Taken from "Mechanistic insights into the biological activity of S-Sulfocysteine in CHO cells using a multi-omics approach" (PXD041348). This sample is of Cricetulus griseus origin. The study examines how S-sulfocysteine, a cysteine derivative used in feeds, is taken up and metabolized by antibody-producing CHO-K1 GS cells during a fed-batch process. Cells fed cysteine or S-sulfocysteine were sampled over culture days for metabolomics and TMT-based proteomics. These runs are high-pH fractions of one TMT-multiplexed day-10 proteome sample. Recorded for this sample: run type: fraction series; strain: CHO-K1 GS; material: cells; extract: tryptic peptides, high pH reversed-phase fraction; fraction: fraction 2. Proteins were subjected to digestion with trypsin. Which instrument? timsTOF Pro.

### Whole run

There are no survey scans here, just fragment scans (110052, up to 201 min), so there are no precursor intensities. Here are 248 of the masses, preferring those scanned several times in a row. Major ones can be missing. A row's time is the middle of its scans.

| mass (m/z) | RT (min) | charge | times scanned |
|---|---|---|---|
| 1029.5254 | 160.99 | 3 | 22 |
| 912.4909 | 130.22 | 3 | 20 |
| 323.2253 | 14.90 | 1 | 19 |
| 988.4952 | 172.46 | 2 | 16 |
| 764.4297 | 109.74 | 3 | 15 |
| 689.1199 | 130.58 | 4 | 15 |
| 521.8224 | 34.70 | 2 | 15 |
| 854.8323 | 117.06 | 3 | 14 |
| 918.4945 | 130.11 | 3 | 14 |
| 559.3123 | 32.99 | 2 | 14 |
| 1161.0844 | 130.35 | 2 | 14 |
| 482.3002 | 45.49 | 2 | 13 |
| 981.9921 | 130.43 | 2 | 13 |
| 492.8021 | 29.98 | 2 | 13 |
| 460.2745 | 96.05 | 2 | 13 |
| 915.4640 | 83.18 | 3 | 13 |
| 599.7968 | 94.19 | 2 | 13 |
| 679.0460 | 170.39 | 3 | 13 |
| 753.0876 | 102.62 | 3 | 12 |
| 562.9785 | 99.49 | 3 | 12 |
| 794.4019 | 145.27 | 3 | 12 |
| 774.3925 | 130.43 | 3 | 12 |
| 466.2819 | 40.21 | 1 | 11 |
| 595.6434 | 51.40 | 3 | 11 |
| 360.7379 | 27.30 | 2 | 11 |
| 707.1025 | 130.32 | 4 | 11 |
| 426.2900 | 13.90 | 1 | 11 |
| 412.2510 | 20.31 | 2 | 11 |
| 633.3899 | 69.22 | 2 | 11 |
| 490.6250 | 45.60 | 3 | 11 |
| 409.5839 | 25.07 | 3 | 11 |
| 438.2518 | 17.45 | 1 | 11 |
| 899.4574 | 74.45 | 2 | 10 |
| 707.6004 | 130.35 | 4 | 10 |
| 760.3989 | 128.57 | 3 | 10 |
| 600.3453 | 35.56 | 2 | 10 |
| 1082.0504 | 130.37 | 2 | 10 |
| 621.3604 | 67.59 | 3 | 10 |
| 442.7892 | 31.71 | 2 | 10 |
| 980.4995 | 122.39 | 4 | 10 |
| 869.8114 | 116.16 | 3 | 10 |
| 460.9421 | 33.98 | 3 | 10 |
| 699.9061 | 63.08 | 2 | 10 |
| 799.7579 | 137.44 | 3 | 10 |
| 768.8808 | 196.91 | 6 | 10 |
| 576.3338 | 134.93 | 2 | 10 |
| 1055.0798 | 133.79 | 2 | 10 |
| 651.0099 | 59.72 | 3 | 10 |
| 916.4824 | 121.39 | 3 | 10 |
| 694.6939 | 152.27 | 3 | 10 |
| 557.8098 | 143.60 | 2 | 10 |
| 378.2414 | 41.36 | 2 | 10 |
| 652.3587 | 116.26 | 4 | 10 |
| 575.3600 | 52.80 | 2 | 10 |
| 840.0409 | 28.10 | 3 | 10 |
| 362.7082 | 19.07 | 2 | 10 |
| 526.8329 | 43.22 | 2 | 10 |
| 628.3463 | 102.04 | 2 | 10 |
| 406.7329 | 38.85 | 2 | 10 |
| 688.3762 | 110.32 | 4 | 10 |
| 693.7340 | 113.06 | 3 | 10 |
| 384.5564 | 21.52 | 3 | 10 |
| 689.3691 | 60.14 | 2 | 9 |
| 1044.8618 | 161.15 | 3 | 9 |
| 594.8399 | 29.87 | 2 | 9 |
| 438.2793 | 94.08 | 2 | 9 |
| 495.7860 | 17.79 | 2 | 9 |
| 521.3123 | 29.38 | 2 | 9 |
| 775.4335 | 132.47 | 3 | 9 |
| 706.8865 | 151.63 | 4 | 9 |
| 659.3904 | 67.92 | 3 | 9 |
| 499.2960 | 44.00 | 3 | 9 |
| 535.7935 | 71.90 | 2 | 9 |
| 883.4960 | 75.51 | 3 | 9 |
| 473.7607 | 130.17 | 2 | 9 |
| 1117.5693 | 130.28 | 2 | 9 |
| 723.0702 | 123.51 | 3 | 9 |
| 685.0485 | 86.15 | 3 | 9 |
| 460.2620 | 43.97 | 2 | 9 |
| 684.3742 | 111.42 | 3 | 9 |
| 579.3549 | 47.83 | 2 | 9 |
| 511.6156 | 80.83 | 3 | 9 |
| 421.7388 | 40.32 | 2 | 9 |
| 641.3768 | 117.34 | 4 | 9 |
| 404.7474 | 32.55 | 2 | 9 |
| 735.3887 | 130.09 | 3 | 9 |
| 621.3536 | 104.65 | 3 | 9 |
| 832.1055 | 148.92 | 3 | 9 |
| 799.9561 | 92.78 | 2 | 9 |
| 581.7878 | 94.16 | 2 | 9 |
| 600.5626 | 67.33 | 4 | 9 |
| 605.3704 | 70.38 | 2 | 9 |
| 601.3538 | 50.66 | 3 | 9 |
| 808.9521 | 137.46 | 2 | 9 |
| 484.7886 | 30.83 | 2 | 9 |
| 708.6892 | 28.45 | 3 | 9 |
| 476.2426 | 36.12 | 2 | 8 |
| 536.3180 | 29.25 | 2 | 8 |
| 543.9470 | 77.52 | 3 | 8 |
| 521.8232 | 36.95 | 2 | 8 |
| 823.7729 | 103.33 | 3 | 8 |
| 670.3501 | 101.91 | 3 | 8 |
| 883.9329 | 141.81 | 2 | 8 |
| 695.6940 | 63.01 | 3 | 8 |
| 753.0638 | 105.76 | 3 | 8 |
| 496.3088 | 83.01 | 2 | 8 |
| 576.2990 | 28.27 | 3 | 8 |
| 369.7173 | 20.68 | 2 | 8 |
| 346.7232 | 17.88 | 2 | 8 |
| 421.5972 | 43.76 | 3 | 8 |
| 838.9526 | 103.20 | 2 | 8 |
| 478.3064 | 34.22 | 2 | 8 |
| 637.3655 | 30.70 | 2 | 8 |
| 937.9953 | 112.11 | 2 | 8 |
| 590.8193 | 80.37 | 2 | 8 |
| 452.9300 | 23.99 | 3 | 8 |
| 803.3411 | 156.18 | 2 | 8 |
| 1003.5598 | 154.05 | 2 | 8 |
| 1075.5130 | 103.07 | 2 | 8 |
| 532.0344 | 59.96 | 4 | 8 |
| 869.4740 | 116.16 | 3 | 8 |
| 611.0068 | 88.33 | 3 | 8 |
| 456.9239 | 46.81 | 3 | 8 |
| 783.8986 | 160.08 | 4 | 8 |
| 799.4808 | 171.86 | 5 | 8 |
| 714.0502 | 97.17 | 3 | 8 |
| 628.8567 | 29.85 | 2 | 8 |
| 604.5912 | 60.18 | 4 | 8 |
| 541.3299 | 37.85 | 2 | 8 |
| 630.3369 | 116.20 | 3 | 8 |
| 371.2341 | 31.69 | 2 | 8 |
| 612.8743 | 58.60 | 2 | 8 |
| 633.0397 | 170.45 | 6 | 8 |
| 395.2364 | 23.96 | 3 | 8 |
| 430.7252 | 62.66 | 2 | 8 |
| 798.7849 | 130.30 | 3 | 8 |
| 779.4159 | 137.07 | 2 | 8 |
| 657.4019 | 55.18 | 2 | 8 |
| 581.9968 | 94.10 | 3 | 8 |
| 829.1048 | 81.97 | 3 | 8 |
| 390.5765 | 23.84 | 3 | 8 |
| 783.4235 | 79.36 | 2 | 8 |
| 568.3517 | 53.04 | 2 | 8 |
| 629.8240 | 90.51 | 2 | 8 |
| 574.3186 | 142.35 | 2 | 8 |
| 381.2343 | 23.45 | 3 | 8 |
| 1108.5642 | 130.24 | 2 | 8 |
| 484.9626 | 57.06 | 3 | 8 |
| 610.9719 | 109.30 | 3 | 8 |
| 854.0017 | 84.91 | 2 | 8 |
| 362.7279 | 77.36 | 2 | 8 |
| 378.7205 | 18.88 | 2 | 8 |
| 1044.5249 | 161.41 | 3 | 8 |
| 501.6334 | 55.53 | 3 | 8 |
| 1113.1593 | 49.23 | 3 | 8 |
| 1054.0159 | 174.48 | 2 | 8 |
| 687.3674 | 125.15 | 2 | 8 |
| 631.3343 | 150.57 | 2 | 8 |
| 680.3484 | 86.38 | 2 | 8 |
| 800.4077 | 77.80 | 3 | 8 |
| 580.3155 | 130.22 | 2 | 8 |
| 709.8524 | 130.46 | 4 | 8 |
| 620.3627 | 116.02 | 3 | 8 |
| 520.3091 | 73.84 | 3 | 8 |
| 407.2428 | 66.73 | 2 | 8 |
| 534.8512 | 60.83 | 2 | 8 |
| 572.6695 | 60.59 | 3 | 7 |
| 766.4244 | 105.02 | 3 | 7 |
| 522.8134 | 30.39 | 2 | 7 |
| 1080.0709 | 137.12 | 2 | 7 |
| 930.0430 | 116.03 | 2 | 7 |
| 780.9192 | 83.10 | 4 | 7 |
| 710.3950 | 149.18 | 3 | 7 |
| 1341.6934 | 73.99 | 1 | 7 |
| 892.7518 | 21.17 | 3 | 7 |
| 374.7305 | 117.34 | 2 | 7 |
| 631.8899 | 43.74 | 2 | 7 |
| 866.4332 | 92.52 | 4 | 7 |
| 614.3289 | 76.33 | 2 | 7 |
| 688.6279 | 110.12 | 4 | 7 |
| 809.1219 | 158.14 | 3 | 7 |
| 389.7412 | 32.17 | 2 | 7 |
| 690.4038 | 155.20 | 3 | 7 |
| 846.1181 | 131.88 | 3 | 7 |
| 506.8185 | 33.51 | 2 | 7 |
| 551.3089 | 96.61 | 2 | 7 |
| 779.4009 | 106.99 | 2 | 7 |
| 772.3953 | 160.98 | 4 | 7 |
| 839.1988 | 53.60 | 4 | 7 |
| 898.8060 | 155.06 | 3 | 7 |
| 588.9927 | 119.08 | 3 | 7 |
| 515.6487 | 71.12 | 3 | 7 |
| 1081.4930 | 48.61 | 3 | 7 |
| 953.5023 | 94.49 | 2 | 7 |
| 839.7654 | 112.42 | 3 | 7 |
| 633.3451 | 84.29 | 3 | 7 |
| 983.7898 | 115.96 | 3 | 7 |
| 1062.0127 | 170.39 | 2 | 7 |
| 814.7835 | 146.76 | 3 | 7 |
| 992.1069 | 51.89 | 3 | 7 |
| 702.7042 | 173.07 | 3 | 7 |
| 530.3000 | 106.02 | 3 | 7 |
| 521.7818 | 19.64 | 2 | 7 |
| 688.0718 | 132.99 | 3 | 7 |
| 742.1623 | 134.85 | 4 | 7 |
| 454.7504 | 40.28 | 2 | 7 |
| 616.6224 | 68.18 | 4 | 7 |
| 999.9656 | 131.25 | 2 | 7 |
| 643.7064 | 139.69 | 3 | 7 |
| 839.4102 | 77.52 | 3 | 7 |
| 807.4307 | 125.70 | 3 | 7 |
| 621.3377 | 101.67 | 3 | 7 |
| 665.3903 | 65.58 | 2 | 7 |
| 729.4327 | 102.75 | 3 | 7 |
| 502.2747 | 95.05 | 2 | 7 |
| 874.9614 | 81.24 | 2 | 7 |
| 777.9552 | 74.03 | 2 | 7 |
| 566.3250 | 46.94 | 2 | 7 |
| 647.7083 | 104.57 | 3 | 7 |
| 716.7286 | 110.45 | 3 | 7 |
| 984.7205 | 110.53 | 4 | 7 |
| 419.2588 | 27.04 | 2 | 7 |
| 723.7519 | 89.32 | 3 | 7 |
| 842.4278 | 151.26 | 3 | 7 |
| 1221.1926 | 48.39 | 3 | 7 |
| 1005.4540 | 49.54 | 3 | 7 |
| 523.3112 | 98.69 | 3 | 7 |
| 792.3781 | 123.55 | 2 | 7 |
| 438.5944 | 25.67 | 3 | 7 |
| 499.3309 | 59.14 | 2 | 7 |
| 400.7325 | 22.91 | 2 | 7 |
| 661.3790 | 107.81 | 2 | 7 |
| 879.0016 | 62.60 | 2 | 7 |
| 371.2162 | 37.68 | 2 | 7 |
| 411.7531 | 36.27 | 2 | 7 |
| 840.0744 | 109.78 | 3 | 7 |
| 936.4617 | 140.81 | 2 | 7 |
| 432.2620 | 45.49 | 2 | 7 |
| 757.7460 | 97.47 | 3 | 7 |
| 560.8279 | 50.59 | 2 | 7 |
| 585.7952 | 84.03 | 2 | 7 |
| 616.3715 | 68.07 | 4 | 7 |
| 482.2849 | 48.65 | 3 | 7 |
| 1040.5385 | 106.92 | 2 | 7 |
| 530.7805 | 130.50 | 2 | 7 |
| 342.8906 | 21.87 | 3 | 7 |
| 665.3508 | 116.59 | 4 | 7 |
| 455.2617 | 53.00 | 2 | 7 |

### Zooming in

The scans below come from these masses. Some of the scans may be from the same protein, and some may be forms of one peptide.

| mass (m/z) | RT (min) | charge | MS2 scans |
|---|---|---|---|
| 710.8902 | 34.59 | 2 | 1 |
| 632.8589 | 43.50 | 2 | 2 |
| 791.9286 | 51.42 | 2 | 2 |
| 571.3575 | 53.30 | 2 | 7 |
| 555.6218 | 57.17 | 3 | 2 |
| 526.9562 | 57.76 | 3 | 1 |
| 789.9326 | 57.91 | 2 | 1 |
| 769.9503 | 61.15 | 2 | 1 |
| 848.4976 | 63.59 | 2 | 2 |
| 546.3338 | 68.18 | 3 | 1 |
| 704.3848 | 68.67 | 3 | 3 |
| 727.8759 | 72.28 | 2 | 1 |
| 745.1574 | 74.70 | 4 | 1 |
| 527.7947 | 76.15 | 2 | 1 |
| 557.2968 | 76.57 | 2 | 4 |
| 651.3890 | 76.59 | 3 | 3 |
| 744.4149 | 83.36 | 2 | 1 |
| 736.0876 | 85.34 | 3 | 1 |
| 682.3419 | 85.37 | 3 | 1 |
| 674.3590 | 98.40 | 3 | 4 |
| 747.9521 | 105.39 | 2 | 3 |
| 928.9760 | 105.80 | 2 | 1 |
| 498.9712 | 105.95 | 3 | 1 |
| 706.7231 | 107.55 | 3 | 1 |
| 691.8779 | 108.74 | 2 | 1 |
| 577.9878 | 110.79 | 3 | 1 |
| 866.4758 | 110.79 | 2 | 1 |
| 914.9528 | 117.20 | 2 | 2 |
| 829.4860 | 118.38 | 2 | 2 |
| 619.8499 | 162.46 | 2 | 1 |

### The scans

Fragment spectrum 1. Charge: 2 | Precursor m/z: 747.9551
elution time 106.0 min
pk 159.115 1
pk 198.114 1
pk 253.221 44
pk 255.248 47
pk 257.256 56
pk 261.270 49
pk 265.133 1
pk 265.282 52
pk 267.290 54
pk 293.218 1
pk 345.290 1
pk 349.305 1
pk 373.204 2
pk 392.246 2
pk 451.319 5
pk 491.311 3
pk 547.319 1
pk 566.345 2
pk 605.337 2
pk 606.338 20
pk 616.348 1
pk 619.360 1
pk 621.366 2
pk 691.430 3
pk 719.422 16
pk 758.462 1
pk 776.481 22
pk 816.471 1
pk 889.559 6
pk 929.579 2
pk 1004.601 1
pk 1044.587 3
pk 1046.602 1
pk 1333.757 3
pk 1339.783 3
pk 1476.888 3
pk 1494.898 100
Ions assigned: 392.246 b1; 451.319 y1; 491.311 b2; 566.345 y2; 606.338 b3; 691.430 a4; 719.422 b4; 758.462 y4-H2O; 776.481 y4; 816.471 b5; 889.559 y5; 1004.601 y6; 1044.587 b7; 1494.898 parent
Hits:
- [+304.2071]-SVDIPLDK[+304.2071], probability 99%
From: 60S ribosomal protein L27 (Rpl27, A0A3L7H935)

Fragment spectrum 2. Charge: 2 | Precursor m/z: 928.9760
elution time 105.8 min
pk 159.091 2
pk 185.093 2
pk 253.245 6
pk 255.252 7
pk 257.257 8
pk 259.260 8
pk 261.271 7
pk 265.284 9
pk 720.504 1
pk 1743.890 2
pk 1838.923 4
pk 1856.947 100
Ions assigned: 159.091 imm(W); 185.093 b2; 720.504 y3; 1743.890 y12; 1856.947 parent
Hits:
- [+42.0106]-AAGTSNYWEDLRK[+304.2071], probability 90%
From: Golgi SNAP receptor complex member 1 (GOSR1, O08522)

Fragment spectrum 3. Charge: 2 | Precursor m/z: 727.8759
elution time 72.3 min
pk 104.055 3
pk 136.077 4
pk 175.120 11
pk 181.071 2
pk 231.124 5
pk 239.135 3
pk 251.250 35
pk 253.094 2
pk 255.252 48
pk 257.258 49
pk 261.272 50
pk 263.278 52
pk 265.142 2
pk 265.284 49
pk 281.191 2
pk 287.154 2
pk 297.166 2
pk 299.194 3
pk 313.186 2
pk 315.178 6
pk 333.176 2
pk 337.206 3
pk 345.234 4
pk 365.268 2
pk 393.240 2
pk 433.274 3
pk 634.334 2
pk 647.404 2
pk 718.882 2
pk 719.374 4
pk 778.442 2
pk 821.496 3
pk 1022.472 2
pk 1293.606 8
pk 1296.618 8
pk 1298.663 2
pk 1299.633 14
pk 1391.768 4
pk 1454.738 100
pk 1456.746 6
Ions assigned: 104.055 imm(M); 175.120 y1; 433.274 b1; 647.404 b3; 718.882 parent-H2O++; 719.374 parent-NH3++; 778.442 b4; 1022.472 y8; 1454.738 parent
Hits:
- [+304.2071]-QLTMQNEMR, probability 90%
From: Putative transmembrane protein C9orf46 like protein (H671_3g11317, A0A061IAA8)

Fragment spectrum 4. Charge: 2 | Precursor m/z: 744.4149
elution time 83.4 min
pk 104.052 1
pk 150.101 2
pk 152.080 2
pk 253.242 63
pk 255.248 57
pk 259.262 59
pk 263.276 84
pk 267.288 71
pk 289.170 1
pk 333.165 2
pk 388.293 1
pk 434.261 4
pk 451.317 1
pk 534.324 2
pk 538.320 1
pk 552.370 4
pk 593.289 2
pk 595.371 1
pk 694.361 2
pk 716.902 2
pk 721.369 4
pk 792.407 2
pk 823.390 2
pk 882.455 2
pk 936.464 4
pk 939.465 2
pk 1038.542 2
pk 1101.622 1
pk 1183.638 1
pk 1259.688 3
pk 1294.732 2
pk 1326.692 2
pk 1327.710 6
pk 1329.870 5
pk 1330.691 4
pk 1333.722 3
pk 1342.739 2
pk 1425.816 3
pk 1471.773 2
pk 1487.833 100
Ions assigned: 104.052 imm(M); 434.261 b1; 451.317 y1; 552.370 y2; 823.390 b4; 936.464 b5; 1487.833 parent
Hits:
- [+304.2071]-EMEEITK[+304.2071], probability 90%
From: Beta-hexosaminidase (H671_4g11851, A0A061I8U9)

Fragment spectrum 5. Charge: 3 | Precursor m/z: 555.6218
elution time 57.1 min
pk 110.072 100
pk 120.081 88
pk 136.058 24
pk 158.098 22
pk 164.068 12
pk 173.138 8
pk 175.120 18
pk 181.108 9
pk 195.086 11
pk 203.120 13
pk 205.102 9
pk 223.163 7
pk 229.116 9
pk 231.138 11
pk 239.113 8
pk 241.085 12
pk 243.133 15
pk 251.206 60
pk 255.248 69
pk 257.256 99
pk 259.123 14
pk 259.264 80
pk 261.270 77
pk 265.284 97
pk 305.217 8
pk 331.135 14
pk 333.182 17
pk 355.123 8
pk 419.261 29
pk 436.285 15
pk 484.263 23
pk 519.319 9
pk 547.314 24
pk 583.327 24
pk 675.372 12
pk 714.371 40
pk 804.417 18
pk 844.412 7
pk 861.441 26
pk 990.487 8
Ions assigned: 110.072 imm(H); 120.081 imm(F); 175.120 y1; 305.217 whole tag; 419.261 b1; 484.263 y4; 519.319 a2; 547.314 b2; 583.327 y5; 675.372 b3; 714.371 y6; 804.417 b4; 844.412 y7-NH3; 861.441 y7; 990.487 y8
Hits:
- [+304.2071]-NQQEFMVTHAR, probability 99%
From: Putative transmembrane protein C9orf46 like protein (H671_3g11317, A0A061IAA8)

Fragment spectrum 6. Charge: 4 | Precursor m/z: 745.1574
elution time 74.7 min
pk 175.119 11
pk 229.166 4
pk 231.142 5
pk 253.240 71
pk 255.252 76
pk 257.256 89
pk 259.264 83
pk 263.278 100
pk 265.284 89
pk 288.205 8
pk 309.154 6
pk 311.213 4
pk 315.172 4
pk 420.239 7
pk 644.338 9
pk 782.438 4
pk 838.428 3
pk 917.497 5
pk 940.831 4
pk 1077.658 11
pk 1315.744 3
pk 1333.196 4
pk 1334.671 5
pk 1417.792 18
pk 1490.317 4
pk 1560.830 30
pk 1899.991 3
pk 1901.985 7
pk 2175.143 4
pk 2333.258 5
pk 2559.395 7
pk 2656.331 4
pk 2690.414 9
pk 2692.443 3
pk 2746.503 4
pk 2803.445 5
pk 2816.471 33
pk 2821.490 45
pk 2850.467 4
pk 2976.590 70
Ions assigned: 175.119 y1; 288.205 y2; 420.239 b1; 644.338 y6; 838.428 y12++; 1077.658 b5; 1417.792 b8; 1560.830 y11; 1901.985 b12; 2333.258 y15; 2690.414 b17
Hits:
- [+304.2071]-DGPAK[+304.2071]PQDPEEEK[+304.2071]PGSDLR, probability 90%
From: Zinc transporter SLC39A7 (Slc39a7, A0A8C2MX42)

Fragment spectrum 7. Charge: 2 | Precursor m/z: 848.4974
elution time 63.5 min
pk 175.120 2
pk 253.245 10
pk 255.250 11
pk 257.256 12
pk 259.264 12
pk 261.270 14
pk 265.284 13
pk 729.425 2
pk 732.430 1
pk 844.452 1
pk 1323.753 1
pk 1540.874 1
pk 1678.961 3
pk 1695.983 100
Ions assigned: 175.120 y1; 729.425 y6; 844.452 y7; 1323.753 b6; 1695.983 parent
Hits:
- [+304.2071]-K[+304.2071]DDEVQVVR, probability 90%
From: Large ribosomal subunit protein uL24 (Rpl26, A0A3L7GMJ6)

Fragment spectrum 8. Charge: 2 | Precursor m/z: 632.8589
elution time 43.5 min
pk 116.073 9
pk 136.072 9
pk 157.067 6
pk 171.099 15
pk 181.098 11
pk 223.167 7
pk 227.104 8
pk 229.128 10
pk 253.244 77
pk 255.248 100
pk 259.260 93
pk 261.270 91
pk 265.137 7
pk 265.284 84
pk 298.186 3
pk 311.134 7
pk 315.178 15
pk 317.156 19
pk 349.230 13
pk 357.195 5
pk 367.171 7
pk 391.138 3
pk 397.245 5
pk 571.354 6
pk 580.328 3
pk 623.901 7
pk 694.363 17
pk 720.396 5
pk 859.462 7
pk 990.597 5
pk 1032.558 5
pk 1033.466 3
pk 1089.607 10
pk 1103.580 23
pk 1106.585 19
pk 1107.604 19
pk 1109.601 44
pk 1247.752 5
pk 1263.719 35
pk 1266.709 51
Ions assigned: 571.354 y5; 580.328 b3; 694.363 b4; 859.462 y8
Hits:
- [+304.2071]-TSSNPTVVR, probability 40%
From: Host cell factor 1 (H671_xg20129, A0A061HY31), if the peptide is right

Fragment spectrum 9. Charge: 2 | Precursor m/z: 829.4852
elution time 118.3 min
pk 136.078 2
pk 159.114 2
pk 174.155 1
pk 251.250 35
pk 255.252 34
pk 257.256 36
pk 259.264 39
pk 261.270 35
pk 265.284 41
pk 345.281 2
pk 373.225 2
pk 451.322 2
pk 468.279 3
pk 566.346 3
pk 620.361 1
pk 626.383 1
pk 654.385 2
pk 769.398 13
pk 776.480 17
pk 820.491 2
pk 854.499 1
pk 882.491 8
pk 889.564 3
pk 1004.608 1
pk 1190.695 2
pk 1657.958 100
Against scan 1, this peptide measures about 163.06 Da heavier. Shared peaks include that scan's y1, y2, y4, y5 and y6. Moved by the same mass: that scan's b2 to 654.385 (b3 here), b3 to 769.398 (b4 here), b4 to 882.491 (b5 here).
Ions assigned: 136.078 imm(Y); 451.322 y1; 468.279 b1; 566.346 y2; 626.383 a3; 654.385 b3; 769.398 b4; 776.480 y4; 820.491 parent-H2O++; 854.499 a5; 882.491 b5; 889.564 y5; 1004.608 y6; 1190.695 y8; 1657.958 parent
Hits:
- [+304.2071]-YSVDIPLDK[+304.2071], probability 99%
From: 60S ribosomal protein L27 (Rpl27, A0A3L7H935)

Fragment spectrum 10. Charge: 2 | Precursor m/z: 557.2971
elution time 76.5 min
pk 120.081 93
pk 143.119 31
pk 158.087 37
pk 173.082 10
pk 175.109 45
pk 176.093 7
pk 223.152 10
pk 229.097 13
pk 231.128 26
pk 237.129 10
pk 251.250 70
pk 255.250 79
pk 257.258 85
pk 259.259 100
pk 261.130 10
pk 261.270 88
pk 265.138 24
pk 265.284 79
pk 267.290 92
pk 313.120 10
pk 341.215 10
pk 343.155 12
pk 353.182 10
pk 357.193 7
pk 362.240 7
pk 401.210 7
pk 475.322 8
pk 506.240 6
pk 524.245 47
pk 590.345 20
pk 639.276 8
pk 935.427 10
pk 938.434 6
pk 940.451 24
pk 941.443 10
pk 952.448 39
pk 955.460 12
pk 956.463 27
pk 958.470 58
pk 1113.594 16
Ions assigned: 120.081 imm(F); 362.240 b1; 475.322 b2; 506.240 y4-H2O; 524.245 y4; 590.345 b3; 639.276 y5; 1113.594 parent
Hits:
- [+304.2071]-GLDFSDR, probability 90%
From: Dynactin subunit 2 (Dctn2, A0A9J7F1K3)

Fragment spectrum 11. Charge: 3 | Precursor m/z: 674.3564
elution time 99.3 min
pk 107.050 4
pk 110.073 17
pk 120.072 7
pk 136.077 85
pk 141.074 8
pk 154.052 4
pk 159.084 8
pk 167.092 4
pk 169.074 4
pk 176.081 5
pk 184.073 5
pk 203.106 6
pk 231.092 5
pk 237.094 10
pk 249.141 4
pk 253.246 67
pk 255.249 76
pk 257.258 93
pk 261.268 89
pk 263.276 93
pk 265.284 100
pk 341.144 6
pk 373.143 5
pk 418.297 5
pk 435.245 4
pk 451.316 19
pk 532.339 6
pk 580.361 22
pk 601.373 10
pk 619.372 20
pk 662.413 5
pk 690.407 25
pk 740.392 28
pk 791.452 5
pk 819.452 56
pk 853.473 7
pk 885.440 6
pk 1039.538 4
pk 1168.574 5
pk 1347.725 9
Ions assigned: 136.077 imm(Y); 418.297 b1; 451.316 y1; 532.339 b2; 580.361 y2; 619.372 b3; 662.413 a4; 690.407 b4; 740.392 y3; 791.452 a5; 819.452 b5; 853.473 y4; 1039.538 b7; 1168.574 b8
Hits:
- [+304.2071]-LNSAEYGELC[+57.0215]EK[+304.2071], probability 99%
From: E3 ubiquitin-protein ligase TM129 isoform X1 (Tmem129, G3HK79)

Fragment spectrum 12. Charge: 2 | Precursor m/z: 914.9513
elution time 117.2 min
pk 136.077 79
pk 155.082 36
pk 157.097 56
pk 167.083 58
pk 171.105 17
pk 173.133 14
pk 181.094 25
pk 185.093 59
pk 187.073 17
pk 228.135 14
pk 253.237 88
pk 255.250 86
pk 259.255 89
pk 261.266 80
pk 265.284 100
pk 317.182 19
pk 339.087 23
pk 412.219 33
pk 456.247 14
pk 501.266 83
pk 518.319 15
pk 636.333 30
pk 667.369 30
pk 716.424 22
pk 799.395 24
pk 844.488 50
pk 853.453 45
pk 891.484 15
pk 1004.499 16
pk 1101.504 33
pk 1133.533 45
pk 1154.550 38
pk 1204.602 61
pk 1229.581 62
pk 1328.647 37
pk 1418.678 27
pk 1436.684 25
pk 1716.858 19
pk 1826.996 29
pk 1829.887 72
Ions assigned: 136.077 imm(Y); 187.073 y2-NH3; 228.135 int AGV; 317.182 y3; 412.219 int PSLN; 501.266 y5; 636.333 b3; 799.395 b4; 1154.550 b8-H2O; 1229.581 b9; 1328.647 b10
Hits:
- [+304.2071]-MAEYTNSAGVPSLNA, probability 85%
From: Golgi SNAP receptor complex member 1 (GOSR1, O08522)

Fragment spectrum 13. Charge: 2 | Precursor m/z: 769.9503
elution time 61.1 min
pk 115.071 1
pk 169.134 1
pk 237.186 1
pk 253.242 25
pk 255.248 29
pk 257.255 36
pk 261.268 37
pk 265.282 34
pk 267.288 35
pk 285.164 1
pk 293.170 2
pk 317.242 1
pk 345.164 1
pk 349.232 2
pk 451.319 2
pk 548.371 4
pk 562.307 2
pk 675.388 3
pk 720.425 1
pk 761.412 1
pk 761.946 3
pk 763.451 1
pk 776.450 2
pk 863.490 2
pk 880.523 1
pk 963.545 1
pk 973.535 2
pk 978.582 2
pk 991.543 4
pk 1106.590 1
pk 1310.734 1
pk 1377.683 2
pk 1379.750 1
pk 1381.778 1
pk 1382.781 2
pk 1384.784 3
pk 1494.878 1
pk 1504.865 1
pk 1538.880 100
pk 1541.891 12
Ions assigned: 451.319 y1; 548.371 y2; 562.307 b2; 675.388 b3; 763.451 y4; 776.450 b4; 863.490 b5; 963.545 a6; 973.535 b6-H2O; 991.543 b6
Hits:
- [+304.2071]-QEITSQPK[+304.2071], probability 80%
From: Cullin-associated NEDD8-dissociated protein 1 isoform X2 (Cand1, A0A9J7F529), if the peptide is right

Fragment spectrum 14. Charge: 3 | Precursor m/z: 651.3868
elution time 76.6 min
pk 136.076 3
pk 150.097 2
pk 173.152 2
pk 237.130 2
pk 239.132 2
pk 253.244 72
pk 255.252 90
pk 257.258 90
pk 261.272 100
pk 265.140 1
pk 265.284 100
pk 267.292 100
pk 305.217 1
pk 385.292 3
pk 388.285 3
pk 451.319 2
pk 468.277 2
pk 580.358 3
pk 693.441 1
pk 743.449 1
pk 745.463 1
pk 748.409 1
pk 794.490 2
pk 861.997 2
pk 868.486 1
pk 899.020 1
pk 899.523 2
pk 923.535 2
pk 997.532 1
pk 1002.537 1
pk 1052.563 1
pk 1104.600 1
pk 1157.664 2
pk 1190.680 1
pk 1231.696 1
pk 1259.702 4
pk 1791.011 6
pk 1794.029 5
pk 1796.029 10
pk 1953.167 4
Ions assigned: 136.076 imm(Y); 451.319 y1; 468.277 b1; 580.358 y2; 693.441 y3; 794.490 y4; 923.535 y5; 1052.563 y6; 1259.702 b5
Hits:
- [+304.2071]-YK[+304.2071]EETIEK[+304.2071], probability 90%
From: Large ribosomal subunit protein uL24 (Rpl26, A0A3L7GMJ6)

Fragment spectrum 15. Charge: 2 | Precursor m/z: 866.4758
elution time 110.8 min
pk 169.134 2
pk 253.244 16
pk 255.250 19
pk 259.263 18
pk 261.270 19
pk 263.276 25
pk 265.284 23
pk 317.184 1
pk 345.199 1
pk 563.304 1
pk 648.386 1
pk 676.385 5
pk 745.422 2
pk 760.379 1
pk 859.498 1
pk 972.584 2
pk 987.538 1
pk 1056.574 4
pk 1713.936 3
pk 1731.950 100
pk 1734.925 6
Ions assigned: 563.304 b2; 648.386 a3; 676.385 b3; 745.422 y3; 987.538 b6; 1056.574 y6; 1731.950 parent
Hits:
- [+304.2071]-EEIPVDYMK[+304.2071], probability 90%
From: Beta-hexosaminidase (H671_4g11851, A0A061I8U9)

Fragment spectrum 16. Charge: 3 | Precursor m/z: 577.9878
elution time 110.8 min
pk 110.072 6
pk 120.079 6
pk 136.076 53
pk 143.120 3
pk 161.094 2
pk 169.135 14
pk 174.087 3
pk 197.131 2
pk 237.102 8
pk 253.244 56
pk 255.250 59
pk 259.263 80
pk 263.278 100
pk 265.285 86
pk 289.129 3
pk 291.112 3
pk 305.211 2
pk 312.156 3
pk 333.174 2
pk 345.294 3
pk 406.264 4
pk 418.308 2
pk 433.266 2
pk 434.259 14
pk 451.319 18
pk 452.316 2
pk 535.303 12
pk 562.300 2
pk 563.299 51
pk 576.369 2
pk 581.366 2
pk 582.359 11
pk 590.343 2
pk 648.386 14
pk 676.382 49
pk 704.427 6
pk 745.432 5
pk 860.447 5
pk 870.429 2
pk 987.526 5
The same neutral mass as scan 15, at another charge and at about the same time. Recurring here: scan 15's b2, b3 and b6.
Ions assigned: 136.076 imm(Y); 305.211 whole tag; 312.156 int PVD; 406.264 a1; 434.259 b1; 451.319 y1; 535.303 a2; 563.299 b2; 582.359 y2; 648.386 a3; 676.382 b3; 860.447 y4; 987.526 b6
Hits:
- [+304.2071]-EEIPVDYMK[+304.2071], probability 99%
From: Beta-hexosaminidase (H671_4g11851, A0A061I8U9)

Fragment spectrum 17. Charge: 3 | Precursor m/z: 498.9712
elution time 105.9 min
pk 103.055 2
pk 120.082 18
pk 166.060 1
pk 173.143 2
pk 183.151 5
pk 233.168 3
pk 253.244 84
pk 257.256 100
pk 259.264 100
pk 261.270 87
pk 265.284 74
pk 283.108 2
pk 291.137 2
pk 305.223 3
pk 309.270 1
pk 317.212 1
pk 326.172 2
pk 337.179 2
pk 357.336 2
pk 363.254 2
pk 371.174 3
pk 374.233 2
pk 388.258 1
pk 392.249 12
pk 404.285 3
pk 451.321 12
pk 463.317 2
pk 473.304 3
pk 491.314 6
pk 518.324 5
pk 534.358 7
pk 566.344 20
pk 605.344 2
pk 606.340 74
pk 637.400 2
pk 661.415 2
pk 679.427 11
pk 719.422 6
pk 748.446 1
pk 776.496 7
Same neutral mass as scan 1, in a different charge state and at about the same time. Shared peaks include scan 1's b1, b2, b3, b4, y1, y2 and y4.
Ions assigned: 326.172 int DIP; 392.249 b1; 451.321 y1; 463.317 a2; 473.304 b2-H2O; 491.314 b2; 566.344 y2; 606.340 b3; 661.415 y3-H2O; 679.427 y3; 719.422 b4; 776.496 y4
Hits:
- [+304.2071]-SVDIPLDK[+304.2071], probability 99%
From: 60S ribosomal protein L27 (Rpl27, A0A3L7H935)

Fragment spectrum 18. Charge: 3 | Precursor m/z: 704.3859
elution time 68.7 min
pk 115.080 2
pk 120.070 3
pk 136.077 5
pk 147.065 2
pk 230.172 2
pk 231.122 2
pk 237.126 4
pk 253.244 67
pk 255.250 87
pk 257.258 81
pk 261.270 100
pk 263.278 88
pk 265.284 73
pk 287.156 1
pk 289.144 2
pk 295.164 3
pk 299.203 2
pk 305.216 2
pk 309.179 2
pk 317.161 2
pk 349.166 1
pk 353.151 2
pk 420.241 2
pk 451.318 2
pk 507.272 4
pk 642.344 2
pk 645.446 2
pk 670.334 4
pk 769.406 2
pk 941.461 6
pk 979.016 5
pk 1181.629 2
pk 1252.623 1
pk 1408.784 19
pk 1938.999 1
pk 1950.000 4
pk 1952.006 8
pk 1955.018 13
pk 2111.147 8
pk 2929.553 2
Ions assigned: -
Hits: no peptide assigned

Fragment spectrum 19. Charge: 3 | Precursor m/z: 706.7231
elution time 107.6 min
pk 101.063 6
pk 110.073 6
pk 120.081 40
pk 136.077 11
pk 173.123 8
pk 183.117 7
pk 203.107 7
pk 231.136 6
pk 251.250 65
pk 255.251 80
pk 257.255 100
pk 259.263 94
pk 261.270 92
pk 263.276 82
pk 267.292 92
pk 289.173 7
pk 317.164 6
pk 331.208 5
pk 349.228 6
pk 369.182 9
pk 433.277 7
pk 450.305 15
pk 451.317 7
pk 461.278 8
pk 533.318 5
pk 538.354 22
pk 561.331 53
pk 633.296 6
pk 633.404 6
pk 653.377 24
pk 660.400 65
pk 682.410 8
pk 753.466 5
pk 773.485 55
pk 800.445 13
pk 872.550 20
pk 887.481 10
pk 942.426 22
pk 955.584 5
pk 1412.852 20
Ions assigned: 120.081 imm(F); 433.277 b1; 451.317 y1; 538.354 y2; 561.331 b2; 653.377 y3; 660.400 b3; 773.485 b4; 800.445 y4; 872.550 b5; 887.481 y5; 955.584 b6-H2O
Hits:
- [+304.2071]-QQVLVTEESFDSK[+304.2071], probability 99%
From: tRNA-t(6)A37 methylthiotransferase (Cdkal1, A0A8C2LWA2)

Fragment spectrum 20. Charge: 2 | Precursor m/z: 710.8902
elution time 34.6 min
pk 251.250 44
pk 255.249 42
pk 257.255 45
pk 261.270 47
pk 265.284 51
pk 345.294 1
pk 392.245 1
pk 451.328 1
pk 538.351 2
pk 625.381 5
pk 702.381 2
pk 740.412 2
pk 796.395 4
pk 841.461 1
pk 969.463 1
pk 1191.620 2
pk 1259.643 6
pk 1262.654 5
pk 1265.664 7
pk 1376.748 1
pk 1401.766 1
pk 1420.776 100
Ions assigned: 392.245 b1; 451.328 y1; 538.351 y2; 625.381 y3; 702.381 parent-NH3++; 740.412 y4; 796.395 b5; 841.461 y5; 1420.776 parent
Hits:
- [+304.2071]-SSTTDSSK[+304.2071], probability 90%
From: LOW QUALITY PROTEIN: poly(A) RNA polymerase, mitochondrial isoform X2 (LOC100765719, A0A9J7G1I6)

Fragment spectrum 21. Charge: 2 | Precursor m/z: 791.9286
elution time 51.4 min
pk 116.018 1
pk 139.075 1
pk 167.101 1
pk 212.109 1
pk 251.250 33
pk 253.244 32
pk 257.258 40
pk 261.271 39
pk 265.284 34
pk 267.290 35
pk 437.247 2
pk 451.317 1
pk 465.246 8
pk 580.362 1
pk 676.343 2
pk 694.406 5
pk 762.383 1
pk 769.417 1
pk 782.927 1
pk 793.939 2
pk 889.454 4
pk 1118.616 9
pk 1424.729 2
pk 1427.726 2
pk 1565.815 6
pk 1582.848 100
Ions assigned: 437.247 a1; 451.317 y1; 465.246 b1; 580.362 y2; 676.343 b3; 694.406 y3; 782.927 parent-H2O++; 889.454 b5; 1118.616 y7; 1582.848 parent
Hits:
- [+304.2071]-C[+57.0215]PNNVNEK[+304.2071], probability 90%
From: LOW QUALITY PROTEIN: poly(A) RNA polymerase, mitochondrial isoform X2 (LOC100765719, A0A9J7G1I6)

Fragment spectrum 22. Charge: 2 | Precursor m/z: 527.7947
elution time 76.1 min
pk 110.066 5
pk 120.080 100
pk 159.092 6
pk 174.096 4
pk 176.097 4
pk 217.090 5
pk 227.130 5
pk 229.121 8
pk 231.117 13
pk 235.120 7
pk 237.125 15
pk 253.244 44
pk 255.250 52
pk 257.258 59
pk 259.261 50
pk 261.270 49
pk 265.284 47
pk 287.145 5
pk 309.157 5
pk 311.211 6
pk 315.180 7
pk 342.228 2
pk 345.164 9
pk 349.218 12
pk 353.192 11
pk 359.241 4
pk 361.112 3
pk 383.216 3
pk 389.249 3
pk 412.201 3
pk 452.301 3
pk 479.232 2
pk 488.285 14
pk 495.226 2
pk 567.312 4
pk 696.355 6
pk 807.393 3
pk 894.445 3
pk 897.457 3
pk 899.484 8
Ions assigned: -
Hits: unidentified

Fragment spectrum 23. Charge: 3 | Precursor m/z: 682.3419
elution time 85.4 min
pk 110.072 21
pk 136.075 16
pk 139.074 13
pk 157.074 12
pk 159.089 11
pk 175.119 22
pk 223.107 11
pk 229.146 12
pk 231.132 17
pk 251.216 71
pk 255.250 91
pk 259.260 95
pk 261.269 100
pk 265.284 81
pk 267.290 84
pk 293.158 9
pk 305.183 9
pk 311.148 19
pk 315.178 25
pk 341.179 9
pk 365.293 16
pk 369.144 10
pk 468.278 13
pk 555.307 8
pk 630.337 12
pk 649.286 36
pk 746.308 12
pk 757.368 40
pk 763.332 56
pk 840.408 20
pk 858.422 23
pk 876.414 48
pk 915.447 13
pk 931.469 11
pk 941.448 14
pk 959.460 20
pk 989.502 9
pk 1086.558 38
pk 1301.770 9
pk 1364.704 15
Ions assigned: 136.075 imm(Y); 175.119 y1; 468.278 b1; 555.307 b2; 649.286 y6; 746.308 y7-NH3; 757.368 b4; 763.332 y7; 840.408 b5-H2O; 858.422 b5; 876.414 y8; 931.469 a6; 941.448 b6-H2O; 959.460 b6; 989.502 y9; 1086.558 y10
Hits:
- [+304.2071]-YSSDTTPLLNGSSQDR, probability 99%
From: Golgi SNAP receptor complex member 1 (GOSR1, O08522)

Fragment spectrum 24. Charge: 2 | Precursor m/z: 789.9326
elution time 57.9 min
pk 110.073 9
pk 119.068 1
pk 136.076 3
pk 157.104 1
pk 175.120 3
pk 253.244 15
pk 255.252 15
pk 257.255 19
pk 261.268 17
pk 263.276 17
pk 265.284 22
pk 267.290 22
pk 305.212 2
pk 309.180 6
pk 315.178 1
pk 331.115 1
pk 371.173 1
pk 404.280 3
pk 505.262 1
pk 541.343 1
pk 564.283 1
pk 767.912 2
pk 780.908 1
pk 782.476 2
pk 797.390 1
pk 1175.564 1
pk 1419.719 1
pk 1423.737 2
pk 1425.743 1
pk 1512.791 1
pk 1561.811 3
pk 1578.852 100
Ions assigned: 110.073 imm(H); 136.076 imm(Y); 175.120 y1; 305.212 whole tag; 404.280 b1; 541.343 b2; 782.476 b4; 797.390 y6; 1175.564 y9; 1578.852 parent
Hits:
- [+304.2071]-VHQLYETTQR, probability 90%
From: Dynactin subunit 2 (Dctn2, A0A9J7F1K3)

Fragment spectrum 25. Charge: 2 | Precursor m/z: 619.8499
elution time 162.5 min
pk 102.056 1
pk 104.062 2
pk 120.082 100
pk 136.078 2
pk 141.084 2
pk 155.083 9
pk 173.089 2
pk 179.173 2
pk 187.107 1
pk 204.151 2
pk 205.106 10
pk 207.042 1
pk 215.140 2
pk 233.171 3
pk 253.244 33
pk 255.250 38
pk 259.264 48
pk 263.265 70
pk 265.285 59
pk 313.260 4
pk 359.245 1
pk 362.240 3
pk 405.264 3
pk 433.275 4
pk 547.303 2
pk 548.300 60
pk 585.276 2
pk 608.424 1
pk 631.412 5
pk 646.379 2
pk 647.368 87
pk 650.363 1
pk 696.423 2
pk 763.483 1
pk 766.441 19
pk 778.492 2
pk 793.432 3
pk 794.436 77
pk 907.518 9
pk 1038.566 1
Ions assigned: 102.056 imm(E); 120.082 imm(F); 362.240 b1; 433.275 b2; 548.300 b3; 647.368 b4; 766.441 a5; 794.436 b5; 907.518 b6
Hits:
- [+304.2071]-GADVFLEAL, probability 95%
From: Glycogen [starch] synthase (Gys1, A0A061I228)

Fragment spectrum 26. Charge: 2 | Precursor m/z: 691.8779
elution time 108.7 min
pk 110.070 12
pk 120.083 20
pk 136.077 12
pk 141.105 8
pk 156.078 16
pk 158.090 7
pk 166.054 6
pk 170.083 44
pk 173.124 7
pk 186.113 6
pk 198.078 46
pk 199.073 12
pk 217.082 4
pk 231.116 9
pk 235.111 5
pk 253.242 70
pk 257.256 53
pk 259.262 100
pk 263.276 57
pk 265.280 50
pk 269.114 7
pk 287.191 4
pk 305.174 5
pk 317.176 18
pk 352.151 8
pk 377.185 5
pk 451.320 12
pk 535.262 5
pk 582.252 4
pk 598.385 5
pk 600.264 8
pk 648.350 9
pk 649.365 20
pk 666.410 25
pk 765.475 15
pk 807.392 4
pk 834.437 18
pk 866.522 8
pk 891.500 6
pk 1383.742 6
Ions assigned: -
Hits: not identified

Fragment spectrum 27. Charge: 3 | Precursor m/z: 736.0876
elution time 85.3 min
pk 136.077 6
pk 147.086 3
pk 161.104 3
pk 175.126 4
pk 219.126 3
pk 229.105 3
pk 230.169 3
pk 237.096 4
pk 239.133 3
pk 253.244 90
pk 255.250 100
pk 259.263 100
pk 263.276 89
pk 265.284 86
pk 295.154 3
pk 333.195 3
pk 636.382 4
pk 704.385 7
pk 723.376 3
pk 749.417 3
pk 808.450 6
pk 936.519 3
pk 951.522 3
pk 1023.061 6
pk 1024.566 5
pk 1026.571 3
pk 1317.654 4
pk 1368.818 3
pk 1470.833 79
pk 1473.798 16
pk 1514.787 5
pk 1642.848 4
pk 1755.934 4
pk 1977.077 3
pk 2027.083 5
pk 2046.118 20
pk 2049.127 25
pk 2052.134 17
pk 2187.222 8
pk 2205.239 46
Ions assigned: 936.519 y5; 1368.818 y6; 1642.848 b8; 1755.934 b9
Hits:
- [+304.2071]-QEFEK[+304.2071]QDELK[+304.2071], probability 90%
From: Cullin-associated NEDD8-dissociated protein 1 isoform X2 (Cand1, A0A9J7F529)

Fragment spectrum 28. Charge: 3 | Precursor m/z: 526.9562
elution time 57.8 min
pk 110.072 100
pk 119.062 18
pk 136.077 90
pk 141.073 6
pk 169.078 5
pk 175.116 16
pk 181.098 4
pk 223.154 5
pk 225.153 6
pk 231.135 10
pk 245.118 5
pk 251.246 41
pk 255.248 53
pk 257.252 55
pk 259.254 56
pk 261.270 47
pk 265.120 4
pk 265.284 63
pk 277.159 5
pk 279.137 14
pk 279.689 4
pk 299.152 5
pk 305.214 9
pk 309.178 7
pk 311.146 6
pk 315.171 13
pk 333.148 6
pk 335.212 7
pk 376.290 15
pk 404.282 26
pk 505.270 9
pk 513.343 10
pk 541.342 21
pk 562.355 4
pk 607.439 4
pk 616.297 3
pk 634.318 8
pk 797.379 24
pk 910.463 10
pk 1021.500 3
The same neutral mass as scan 24, in a different charge state and at about the same time. The peaks in common include that scan's b1, b2, y1 and y6.
Ions assigned: 110.072 imm(H); 136.077 imm(Y); 175.116 y1; 305.214 whole tag; 376.290 a1; 404.282 b1; 505.270 y4; 513.343 a2; 541.342 b2; 616.297 y5-H2O; 634.318 y5; 797.379 y6; 910.463 y7; 1021.500 y8-NH3
Hits:
- [+304.2071]-VHQLYETTQR, probability 99%
From: Dynactin subunit 2 (Dctn2, A0A9J7F1K3)

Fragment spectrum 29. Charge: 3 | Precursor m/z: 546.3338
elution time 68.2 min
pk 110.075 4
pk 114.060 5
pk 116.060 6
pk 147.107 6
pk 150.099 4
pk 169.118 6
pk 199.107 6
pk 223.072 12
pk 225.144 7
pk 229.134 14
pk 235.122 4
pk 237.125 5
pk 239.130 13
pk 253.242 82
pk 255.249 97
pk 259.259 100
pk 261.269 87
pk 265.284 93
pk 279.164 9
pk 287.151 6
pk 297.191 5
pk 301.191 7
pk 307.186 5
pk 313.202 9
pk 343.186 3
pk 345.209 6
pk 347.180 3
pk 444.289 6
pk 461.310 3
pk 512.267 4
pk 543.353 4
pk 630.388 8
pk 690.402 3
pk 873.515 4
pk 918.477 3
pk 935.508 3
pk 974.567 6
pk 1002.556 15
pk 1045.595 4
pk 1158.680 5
Ions assigned: 461.310 b1; 543.353 b2-NH3; 630.388 b3-NH3; 873.515 b5; 1002.556 b6; 1158.680 y8-H2O
Hits:
- [+304.2071]-RVSPEEAIK[+304.2071], probability 90%
From: Eukaryotic translation initiation factor 2 subunit 1 (Eif2s1, G3H1M4)

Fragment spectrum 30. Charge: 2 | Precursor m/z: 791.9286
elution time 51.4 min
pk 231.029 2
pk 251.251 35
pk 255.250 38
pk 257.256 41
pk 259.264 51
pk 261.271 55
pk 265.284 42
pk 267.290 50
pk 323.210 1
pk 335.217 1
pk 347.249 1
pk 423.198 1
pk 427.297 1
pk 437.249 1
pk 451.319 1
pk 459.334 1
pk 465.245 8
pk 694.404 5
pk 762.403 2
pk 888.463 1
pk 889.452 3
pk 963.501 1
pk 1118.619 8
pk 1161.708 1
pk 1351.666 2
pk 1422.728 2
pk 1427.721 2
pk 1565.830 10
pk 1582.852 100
The same precursor as scan 21 and at about the same time. Recurring here: that scan's b1, b5, y1, y3 and y7.
Ions assigned: 437.249 a1; 451.319 y1; 465.245 b1; 694.404 y3; 889.452 b5; 1118.619 y7; 1582.852 parent
Hits:
- [+304.2071]-C[+57.0215]PNNVNEK[+304.2071], probability 90%
From: LOW QUALITY PROTEIN: poly(A) RNA polymerase, mitochondrial isoform X2 (LOC100765719, A0A9J7G1I6)

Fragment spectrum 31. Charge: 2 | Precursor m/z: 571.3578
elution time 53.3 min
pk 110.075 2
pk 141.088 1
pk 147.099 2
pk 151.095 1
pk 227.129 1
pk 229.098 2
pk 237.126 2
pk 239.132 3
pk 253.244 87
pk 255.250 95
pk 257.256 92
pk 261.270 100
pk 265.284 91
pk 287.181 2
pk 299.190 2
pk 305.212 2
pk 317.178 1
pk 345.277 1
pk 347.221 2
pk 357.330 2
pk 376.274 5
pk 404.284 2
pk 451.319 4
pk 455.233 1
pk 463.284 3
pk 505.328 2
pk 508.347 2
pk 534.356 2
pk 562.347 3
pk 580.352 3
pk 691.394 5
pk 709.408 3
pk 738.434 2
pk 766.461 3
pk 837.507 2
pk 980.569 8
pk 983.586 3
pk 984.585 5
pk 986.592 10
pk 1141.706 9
Ions assigned: -
Hits: not identified

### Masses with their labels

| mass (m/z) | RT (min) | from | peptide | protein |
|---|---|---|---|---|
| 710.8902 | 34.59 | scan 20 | [+304.2071]-SSTTDSSK[+304.2071] | LOW QUALITY PROTEIN: poly(A) RNA polymerase, mitochondrial isoform X2 (A0A9J7G1I6) |
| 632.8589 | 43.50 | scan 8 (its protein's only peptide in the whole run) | [+304.2071]-TSSNPTVVR (only a guess) | Host cell factor 1 (A0A061HY31), if the peptide is right (rests on one peptide) |
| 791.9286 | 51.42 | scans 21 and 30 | [+304.2071]-C[+57.0215]PNNVNEK[+304.2071] | LOW QUALITY PROTEIN: poly(A) RNA polymerase, mitochondrial isoform X2 (A0A9J7G1I6) |
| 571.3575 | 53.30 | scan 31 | unknown | - |
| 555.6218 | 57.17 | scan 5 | [+304.2071]-NQQEFMVTHAR | Putative transmembrane protein C9orf46 like protein (A0A061IAA8) |
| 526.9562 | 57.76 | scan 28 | [+304.2071]-VHQLYETTQR | Dctn2 |
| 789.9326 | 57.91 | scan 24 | [+304.2071]-VHQLYETTQR | Dctn2 |
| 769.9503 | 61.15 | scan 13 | [+304.2071]-QEITSQPK[+304.2071] (uncertain) | Cand1, if the peptide is right |
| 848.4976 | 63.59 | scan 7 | [+304.2071]-K[+304.2071]DDEVQVVR | Rpl26 |
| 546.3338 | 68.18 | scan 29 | [+304.2071]-RVSPEEAIK[+304.2071] | Eif2s1 |
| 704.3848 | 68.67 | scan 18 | unknown | - |
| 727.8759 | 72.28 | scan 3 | [+304.2071]-QLTMQNEMR | Putative transmembrane protein C9orf46 like protein (A0A061IAA8) |
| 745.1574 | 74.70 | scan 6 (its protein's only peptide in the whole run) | [+304.2071]-DGPAK[+304.2071]PQDPEEEK[+304.2071]PGSDLR | Slc39a7 (rests on one peptide) |
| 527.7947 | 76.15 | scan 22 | unknown | - |
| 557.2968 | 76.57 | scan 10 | [+304.2071]-GLDFSDR | Dctn2 |
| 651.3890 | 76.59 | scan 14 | [+304.2071]-YK[+304.2071]EETIEK[+304.2071] | Rpl26 |
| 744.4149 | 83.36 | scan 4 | [+304.2071]-EMEEITK[+304.2071] | Beta-hexosaminidase (A0A061I8U9) |
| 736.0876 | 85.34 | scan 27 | [+304.2071]-QEFEK[+304.2071]QDELK[+304.2071] | Cand1 |
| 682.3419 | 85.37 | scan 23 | [+304.2071]-YSSDTTPLLNGSSQDR | GOSR1 |
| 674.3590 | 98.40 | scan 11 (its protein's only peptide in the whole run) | [+304.2071]-LNSAEYGELC[+57.0215]EK[+304.2071] | Tmem129 (rests on one peptide) |
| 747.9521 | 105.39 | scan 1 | [+304.2071]-SVDIPLDK[+304.2071] | Rpl27 |
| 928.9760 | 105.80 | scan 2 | [+42.0106]-AAGTSNYWEDLRK[+304.2071] | GOSR1 |
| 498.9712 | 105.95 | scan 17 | [+304.2071]-SVDIPLDK[+304.2071] | Rpl27 |
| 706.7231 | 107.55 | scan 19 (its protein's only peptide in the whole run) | [+304.2071]-QQVLVTEESFDSK[+304.2071] | Cdkal1 (rests on one peptide) |
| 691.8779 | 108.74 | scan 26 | unknown | - |
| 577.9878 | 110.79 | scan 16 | [+304.2071]-EEIPVDYMK[+304.2071] | Beta-hexosaminidase (A0A061I8U9) |
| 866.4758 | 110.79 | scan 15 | [+304.2071]-EEIPVDYMK[+304.2071] | Beta-hexosaminidase (A0A061I8U9) |
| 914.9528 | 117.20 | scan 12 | [+304.2071]-MAEYTNSAGVPSLNA | GOSR1 |
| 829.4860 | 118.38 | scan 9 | [+304.2071]-YSVDIPLDK[+304.2071] | Rpl27 |
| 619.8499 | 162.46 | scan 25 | [+304.2071]-GADVFLEAL | Gys1 |

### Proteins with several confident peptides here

- Scans 1, 9 and 17: 2 peptides of 60S ribosomal protein L27 (Rpl27, A0A3L7H935). These scans cover residues 85-93 of its 136 residues.
- Scans 2, 12 and 23: 3 peptides of Golgi SNAP receptor complex member 1 (GOSR1, O08522). These scans cover residues 2-14, 50-65 and 88-102 of its 250 residues.
- Scans 3 and 5: 2 peptides of Putative transmembrane protein C9orf46 like protein (H671_3g11317, A0A061IAA8). These scans cover residues 29-39 and 45-53 of its 161 residues.
- Scans 4, 15 and 16: 2 peptides of Beta-hexosaminidase (H671_4g11851, A0A061I8U9). These scans cover residues 411-426 of its 546 residues.
- Scans 7 and 14: 2 peptides of Large ribosomal subunit protein uL24 (Rpl26, A0A3L7GMJ6). These scans cover residues 51-59 and 135-142 of its 145 residues.
- Scans 10, 24 and 28: 2 peptides of Dynactin subunit 2 (Dctn2, A0A9J7F1K3). These scans cover residues 68-74 and 312-321 of its 404 residues.
- Scans 20, 21 and 30: 2 peptides of LOW QUALITY PROTEIN: poly(A) RNA polymerase, mitochondrial isoform X2 (LOC100765719, A0A9J7G1I6). These scans cover residues 90-97 and 574-581 of its 593 residues.